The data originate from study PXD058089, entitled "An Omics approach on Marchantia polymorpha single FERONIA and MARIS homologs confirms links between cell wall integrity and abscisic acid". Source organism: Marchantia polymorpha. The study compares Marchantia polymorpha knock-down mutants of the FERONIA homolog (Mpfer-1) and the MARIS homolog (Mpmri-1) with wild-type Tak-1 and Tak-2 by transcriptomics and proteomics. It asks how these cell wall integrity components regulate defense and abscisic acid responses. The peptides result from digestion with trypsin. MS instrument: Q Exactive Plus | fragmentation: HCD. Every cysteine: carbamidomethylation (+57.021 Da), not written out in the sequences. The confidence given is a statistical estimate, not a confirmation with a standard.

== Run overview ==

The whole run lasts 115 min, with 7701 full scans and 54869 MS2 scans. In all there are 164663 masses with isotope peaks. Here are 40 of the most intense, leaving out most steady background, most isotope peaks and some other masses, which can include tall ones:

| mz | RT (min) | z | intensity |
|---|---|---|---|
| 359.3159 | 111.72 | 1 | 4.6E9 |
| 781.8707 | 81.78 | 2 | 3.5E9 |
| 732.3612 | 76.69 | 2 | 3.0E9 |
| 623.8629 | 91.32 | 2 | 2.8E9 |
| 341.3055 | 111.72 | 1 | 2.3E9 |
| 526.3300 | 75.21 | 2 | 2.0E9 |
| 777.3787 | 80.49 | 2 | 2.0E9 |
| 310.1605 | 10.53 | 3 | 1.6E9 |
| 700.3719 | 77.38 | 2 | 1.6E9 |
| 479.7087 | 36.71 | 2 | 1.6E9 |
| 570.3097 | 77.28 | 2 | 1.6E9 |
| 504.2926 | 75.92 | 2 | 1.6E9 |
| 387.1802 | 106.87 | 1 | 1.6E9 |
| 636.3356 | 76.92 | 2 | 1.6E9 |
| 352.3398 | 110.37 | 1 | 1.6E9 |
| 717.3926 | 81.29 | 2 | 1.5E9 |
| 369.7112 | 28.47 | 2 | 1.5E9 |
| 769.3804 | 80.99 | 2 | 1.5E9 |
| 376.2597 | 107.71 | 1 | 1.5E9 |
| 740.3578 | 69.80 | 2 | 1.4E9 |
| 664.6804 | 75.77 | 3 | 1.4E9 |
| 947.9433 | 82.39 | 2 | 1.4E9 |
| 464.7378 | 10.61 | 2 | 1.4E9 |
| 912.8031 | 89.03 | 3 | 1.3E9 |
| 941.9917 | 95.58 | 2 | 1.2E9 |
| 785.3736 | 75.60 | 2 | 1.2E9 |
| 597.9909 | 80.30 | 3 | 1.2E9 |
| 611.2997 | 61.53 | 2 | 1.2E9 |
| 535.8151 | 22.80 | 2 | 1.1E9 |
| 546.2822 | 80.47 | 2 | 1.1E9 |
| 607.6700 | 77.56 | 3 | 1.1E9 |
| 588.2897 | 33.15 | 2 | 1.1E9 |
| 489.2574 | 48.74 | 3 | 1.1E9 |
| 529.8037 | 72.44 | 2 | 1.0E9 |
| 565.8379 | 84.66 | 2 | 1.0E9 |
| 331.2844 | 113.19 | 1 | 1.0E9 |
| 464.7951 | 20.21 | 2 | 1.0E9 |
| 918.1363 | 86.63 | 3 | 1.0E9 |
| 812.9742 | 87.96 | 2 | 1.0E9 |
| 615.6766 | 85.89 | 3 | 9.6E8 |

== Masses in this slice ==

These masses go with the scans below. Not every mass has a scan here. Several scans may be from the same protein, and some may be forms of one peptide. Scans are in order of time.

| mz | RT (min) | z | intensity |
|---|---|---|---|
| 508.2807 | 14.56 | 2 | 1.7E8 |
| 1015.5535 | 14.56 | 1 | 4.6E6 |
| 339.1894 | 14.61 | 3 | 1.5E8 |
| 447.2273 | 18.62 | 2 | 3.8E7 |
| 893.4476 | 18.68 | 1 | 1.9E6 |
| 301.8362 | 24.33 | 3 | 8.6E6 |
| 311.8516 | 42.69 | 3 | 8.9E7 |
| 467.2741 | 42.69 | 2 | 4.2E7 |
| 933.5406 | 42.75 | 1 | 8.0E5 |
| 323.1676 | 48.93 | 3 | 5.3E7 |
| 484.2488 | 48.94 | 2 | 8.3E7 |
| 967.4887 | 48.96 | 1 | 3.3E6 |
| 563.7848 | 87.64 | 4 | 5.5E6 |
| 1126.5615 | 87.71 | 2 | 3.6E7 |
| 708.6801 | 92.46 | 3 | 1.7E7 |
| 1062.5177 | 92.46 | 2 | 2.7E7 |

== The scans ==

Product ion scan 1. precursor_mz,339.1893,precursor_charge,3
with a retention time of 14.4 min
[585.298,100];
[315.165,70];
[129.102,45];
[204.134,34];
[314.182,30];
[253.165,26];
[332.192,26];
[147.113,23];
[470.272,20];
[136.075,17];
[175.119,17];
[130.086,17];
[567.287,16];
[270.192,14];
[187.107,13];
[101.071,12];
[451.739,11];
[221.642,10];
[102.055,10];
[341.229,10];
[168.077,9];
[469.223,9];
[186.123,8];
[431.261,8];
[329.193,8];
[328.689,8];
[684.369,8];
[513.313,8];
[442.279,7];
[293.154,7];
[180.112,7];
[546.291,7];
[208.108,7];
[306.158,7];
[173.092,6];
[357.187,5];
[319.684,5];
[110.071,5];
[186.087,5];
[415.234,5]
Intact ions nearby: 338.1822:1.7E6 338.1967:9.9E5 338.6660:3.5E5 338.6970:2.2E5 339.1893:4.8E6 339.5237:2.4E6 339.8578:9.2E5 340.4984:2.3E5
Best candidate: LRAEDVQGK (0.99)
Protein: Small ribosomal subunit protein eS1 (AXG93_4666s1090, A0A176W283)
Identified fragments: [(585.298, "b5"), (315.165, "y3-17"), (129.102, "y1-18"), (204.134, "y2"), (314.182, "y3-18"), (253.165, "b2-17"), (332.192, "y3"), (147.113, "y1"), (470.272, "b4"), (130.086, "y1-17"), (567.287, "b5-18"), (270.192, "b2"), (187.107, "y2-17"), (101.071, "Q immonium"), (451.739, "y8^2+"), (102.055, "E immonium"), (341.229, "b3"), (186.123, "y2-18"), (431.261, "y4"), (684.369, "b6"), (442.279, "a4"), (293.154, "b5^2+"), (546.291, "y5"), (357.187, "int RAE"), (186.087, "int QG")]

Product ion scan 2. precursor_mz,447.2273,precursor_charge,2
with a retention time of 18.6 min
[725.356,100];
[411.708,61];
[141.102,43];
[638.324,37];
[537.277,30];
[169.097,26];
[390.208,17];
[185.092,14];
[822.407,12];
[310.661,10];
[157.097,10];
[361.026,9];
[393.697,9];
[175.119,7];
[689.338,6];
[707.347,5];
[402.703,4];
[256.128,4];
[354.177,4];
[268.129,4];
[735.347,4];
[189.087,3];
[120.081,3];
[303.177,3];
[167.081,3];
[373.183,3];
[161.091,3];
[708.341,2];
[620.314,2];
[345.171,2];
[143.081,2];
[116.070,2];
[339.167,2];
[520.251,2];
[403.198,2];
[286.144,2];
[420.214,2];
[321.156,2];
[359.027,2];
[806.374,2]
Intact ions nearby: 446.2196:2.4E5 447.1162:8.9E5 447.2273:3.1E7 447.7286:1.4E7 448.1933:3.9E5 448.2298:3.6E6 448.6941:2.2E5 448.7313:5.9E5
Best candidate: APSTFSQR (0.99)
Protein: Small ribosomal subunit protein eS1 (AXG93_4666s1090, A0A176W283)
Identified fragments: [(725.356, "y6"), (411.708, "y7^2+"), (141.102, "a2"), (638.324, "y5"), (537.277, "y4"), (169.097, "b2"), (390.208, "y3"), (185.092, "int PS"), (822.407, "y7"), (310.661, "y5-18^2+"), (157.097, "int PS-28"), (175.119, "y1"), (707.347, "y6-18"), (402.703, "y7-18^2+"), (256.128, "b3"), (354.177, "y6-18^2+"), (189.087, "int ST"), (120.081, "F immonium"), (303.177, "y2"), (167.081, "int PS-18"), (373.183, "y3-17"), (161.091, "int ST-28"), (620.314, "y5-18"), (339.167, "b4-18"), (520.251, "y4-17"), (403.198, "y7-17^2+")]

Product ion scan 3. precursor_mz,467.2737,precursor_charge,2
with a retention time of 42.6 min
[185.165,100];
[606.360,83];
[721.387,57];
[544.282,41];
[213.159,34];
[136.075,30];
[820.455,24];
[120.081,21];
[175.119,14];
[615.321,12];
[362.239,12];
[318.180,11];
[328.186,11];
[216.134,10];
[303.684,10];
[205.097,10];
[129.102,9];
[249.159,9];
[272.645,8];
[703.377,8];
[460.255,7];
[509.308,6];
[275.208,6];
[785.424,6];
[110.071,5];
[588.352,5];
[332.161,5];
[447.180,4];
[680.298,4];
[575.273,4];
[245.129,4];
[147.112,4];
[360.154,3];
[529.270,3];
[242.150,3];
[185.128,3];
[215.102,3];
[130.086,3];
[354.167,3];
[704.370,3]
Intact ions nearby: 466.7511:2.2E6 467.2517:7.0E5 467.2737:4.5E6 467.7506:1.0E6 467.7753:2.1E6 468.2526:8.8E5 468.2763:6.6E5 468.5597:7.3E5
Best candidate: IVDPFSKK (0.99)
Protein: Small ribosomal subunit protein eS1 (AXG93_4666s1090, A0A176W283)
Identified fragments: [(185.165, "a2"), (606.360, "y5"), (721.387, "y6"), (213.159, "b2"), (820.455, "y7"), (120.081, "F immonium"), (362.239, "y3"), (328.186, "b3"), (216.134, "int SK"), (303.684, "y5^2+"), (129.102, "y1-18"), (703.377, "y6-18"), (460.255, "int PFSK"), (509.308, "y4"), (275.208, "y2"), (588.352, "y5-18"), (332.161, "int PFS"), (245.129, "int PF"), (147.112, "y1"), (360.154, "int DPF"), (215.102, "int VD"), (130.086, "y1-17")]
Probably mixed in: FGLAPSANR/2 at m/z 466.75, with y1 175.119, b2 205.097, b3 318.180, y5 544.282, y6 615.321, y8 785.424

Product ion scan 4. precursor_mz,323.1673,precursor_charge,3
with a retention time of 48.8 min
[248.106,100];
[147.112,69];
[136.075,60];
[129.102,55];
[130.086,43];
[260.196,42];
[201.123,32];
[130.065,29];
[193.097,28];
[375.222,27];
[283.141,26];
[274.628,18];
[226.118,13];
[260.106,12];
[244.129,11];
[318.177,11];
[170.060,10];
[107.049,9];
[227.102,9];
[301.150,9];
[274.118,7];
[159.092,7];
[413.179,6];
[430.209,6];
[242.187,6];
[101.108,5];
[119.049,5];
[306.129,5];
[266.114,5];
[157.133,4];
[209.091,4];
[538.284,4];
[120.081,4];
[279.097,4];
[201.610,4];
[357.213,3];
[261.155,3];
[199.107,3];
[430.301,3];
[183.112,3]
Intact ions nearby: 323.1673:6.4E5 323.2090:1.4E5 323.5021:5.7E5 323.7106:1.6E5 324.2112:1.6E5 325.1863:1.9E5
Best candidate: KDWYDIK (0.99)
Protein: Small ribosomal subunit protein eS1 (AXG93_4666s1090, A0A176W283)
Identified fragments: [(147.112, "y1"), (136.075, "Y immonium"), (129.102, "y1-18"), (130.086, "y1-17"), (260.196, "y2"), (375.222, "y3"), (226.118, "b2-18"), (244.129, "b2"), (227.102, "b2-17"), (159.092, "W immonium"), (413.179, "b3-17"), (430.209, "b3"), (242.187, "y2-18"), (101.108, "a1"), (538.284, "y4"), (279.097, "int YD"), (357.213, "y3-18")]

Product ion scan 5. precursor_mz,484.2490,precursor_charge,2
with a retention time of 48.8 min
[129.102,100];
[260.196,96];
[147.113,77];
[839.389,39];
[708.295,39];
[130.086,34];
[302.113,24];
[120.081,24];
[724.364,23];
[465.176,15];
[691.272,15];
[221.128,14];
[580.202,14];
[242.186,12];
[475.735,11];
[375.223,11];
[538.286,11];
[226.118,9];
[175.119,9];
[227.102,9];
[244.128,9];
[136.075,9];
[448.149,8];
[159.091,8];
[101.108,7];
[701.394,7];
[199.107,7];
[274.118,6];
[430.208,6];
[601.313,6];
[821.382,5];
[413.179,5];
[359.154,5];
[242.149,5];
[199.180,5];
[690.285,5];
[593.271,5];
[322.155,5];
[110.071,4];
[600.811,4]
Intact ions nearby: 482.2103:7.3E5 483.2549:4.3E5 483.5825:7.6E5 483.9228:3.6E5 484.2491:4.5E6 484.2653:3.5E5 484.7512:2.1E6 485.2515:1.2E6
Same neutral mass as scan 4, in a different charge state and at about the same time. Shared peaks include that scan's b2, b3, y1, y2, y3 and y4.
Best candidate: KDWYDIK (0.99)
Protein: Small ribosomal subunit protein eS1 (AXG93_4666s1090, A0A176W283)
Identified fragments: [(129.102, "y1-18"), (260.196, "y2"), (147.113, "y1"), (839.389, "y6"), (708.295, "b5"), (130.086, "y1-17"), (302.113, "int DW"), (724.364, "y5"), (465.176, "int DWY"), (691.272, "b5-17"), (580.202, "int DWYD"), (242.186, "y2-18"), (475.735, "precursor-17^2+"), (375.223, "y3"), (538.286, "y4"), (226.118, "b2-18"), (227.102, "b2-17"), (244.128, "b2"), (136.075, "Y immonium"), (159.091, "W immonium"), (101.108, "a1"), (274.118, "int DW-28"), (430.208, "b3"), (821.382, "b6"), (413.179, "b3-17"), (690.285, "b5-18"), (593.271, "b4")]

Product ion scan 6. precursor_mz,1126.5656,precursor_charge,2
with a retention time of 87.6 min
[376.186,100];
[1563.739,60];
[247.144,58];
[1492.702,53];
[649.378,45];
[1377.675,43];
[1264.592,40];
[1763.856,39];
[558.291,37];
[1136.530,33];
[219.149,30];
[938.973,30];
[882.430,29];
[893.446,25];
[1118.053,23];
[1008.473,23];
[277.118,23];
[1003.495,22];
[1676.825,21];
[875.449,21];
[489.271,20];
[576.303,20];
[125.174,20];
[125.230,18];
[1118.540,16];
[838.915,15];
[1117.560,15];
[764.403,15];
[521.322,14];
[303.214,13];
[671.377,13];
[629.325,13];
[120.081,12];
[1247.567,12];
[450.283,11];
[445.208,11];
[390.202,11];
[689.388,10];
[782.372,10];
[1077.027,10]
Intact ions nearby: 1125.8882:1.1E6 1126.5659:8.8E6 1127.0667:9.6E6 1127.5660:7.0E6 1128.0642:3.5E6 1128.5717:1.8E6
Best candidate: VFEISLADLQQDEDQAFRK (0.99)
Protein: Small ribosomal subunit protein eS1 (AXG93_4666s1090, A0A176W283)
Identified fragments: [(376.186, "b3"), (1563.739, "y13"), (247.144, "b2"), (1492.702, "y12"), (649.378, "y5"), (1377.675, "y11"), (1264.592, "y10"), (1763.856, "y15"), (558.291, "b5-18"), (1136.530, "y9"), (219.149, "a2"), (938.973, "y16^2+"), (882.430, "y15^2+"), (893.446, "y7"), (1118.053, "precursor-17^2+"), (1008.473, "y8"), (277.118, "int FE"), (1003.495, "y17^2+"), (1676.825, "y14"), (875.449, "b8"), (489.271, "b4"), (576.303, "b5"), (838.915, "y14^2+"), (1117.560, "precursor-18^2+"), (764.403, "y6"), (521.322, "y4"), (303.214, "y2"), (671.377, "b6-18"), (120.081, "F immonium"), (1247.567, "y10-17"), (450.283, "y3"), (390.202, "int FEI"), (689.388, "b6"), (782.372, "y13^2+"), (1077.027, "y18^2+")]

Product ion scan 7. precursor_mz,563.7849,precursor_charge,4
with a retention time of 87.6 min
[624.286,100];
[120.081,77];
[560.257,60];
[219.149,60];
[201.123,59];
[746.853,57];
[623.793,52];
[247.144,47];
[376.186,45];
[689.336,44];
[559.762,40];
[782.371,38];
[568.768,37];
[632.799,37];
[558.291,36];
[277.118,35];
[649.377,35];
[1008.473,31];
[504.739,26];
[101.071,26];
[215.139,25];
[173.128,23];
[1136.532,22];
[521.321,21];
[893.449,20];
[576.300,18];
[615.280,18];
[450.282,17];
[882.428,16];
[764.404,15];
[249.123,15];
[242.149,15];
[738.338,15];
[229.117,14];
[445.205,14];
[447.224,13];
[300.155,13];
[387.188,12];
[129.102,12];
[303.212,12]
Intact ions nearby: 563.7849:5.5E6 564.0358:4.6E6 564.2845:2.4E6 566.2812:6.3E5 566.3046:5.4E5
Same neutral mass as scan 6, in a different charge state and at about the same time. Recurring here: scan 6's y4, y5, y6, y7, y8, y9, y13^2+ and y15^2+.
Best candidate: VFEISLADLQQDEDQAFRK (0.99)
Protein: Small ribosomal subunit protein eS1 (AXG93_4666s1090, A0A176W283)
Identified fragments: [(624.286, "y10-17^2+"), (120.081, "F immonium"), (560.257, "y9-17^2+"), (219.149, "a2"), (201.123, "int IS"), (746.853, "y12^2+"), (623.793, "y10-18^2+"), (247.144, "b2"), (376.186, "b3"), (689.336, "y11^2+"), (559.762, "y9-18^2+"), (782.371, "y13^2+"), (568.768, "y9^2+"), (632.799, "y10^2+"), (558.291, "b5-18"), (277.118, "int FE"), (649.377, "y5"), (1008.473, "y8"), (504.739, "y8^2+"), (101.071, "Q immonium"), (173.128, "int IS-28"), (1136.532, "y9"), (521.321, "y4"), (893.449, "y7"), (576.300, "b5"), (450.282, "y3"), (882.428, "y15^2+"), (764.404, "y6"), (249.123, "int FE-28"), (242.149, "int LQ"), (738.338, "y12-17^2+"), (229.117, "int DL"), (447.224, "y7^2+"), (300.155, "int LAD"), (387.188, "int SLAD"), (129.102, "y1-18"), (303.212, "y2")]

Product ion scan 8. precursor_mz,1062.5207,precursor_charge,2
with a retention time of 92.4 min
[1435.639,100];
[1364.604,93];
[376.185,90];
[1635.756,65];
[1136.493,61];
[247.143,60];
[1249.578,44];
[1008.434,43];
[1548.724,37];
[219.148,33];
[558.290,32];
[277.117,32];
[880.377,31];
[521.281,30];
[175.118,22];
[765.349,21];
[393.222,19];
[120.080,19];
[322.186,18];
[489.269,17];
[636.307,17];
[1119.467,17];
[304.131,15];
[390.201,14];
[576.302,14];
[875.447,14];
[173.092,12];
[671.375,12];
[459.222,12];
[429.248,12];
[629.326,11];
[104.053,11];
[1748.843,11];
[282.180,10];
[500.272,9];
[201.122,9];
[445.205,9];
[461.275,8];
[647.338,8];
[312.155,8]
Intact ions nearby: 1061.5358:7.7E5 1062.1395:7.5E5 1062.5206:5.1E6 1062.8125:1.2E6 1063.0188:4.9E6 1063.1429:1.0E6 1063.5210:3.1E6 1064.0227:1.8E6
Compared with scan 7, this peptide measures about 128.08 Da lighter. The peaks in common include scan 7's b2, b3 and b5. Shifted by that mass: that scan's y5 to 521.281 (y4 here), y6 to 636.307 (y5 here), y7 to 765.349 (y6 here), y8 to 880.377 (y7 here), y9 to 1008.434 (y8 here).
Best candidate: VFEISLADLQQDEDQAFR (0.99)
Protein: Small ribosomal subunit protein eS1 (AXG93_4666s1090, A0A176W283)
Identified fragments: [(1435.639, "y12"), (1364.604, "y11"), (376.185, "b3"), (1635.756, "y14"), (1136.493, "y9"), (247.143, "b2"), (1249.578, "y10"), (1008.434, "y8"), (1548.724, "y13"), (219.148, "a2"), (558.290, "b5-18"), (277.117, "int FE"), (880.377, "y7"), (521.281, "y4"), (175.118, "y1"), (765.349, "y6"), (393.222, "y3"), (120.080, "F immonium"), (322.186, "y2"), (489.269, "b4"), (636.307, "y5"), (1119.467, "y9-17"), (390.201, "int FEI"), (576.302, "b5"), (875.447, "b8"), (671.375, "b6-18"), (1748.843, "y15"), (201.122, "int IS"), (461.275, "a4")]

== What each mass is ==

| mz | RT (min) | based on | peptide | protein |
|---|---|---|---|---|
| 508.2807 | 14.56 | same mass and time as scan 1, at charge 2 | LRAEDVQGK | Small ribosomal subunit protein eS1 (A0A176W283) |
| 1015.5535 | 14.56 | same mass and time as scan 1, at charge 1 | LRAEDVQGK | Small ribosomal subunit protein eS1 (A0A176W283) |
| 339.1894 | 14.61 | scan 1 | LRAEDVQGK | Small ribosomal subunit protein eS1 (A0A176W283) |
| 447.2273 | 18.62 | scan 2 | APSTFSQR | Small ribosomal subunit protein eS1 (A0A176W283) |
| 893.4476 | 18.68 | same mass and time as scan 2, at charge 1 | APSTFSQR | Small ribosomal subunit protein eS1 (A0A176W283) |
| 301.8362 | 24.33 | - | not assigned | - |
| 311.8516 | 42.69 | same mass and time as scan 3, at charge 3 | IVDPFSKK | Small ribosomal subunit protein eS1 (A0A176W283) |
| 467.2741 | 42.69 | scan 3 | IVDPFSKK | Small ribosomal subunit protein eS1 (A0A176W283) |
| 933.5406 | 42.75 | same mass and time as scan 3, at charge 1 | IVDPFSKK | Small ribosomal subunit protein eS1 (A0A176W283) |
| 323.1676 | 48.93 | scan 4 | KDWYDIK | Small ribosomal subunit protein eS1 (A0A176W283) |
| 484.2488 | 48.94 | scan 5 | KDWYDIK | Small ribosomal subunit protein eS1 (A0A176W283) |
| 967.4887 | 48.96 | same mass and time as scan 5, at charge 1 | KDWYDIK | Small ribosomal subunit protein eS1 (A0A176W283) |
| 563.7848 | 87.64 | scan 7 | VFEISLADLQQDEDQAFRK | Small ribosomal subunit protein eS1 (A0A176W283) |
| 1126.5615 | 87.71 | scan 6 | VFEISLADLQQDEDQAFRK | Small ribosomal subunit protein eS1 (A0A176W283) |
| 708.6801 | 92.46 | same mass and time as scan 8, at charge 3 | VFEISLADLQQDEDQAFR | Small ribosomal subunit protein eS1 (A0A176W283) |
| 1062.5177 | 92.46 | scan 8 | VFEISLADLQQDEDQAFR | Small ribosomal subunit protein eS1 (A0A176W283) |

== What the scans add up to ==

- Scans 1, 2, 3, 4, 5, 6, 7 and 8: 6 peptides of Small ribosomal subunit protein eS1 (AXG93_4666s1090, A0A176W283). These scans cover residues 20-41, 65-83 and 86-94 of its 698 residues.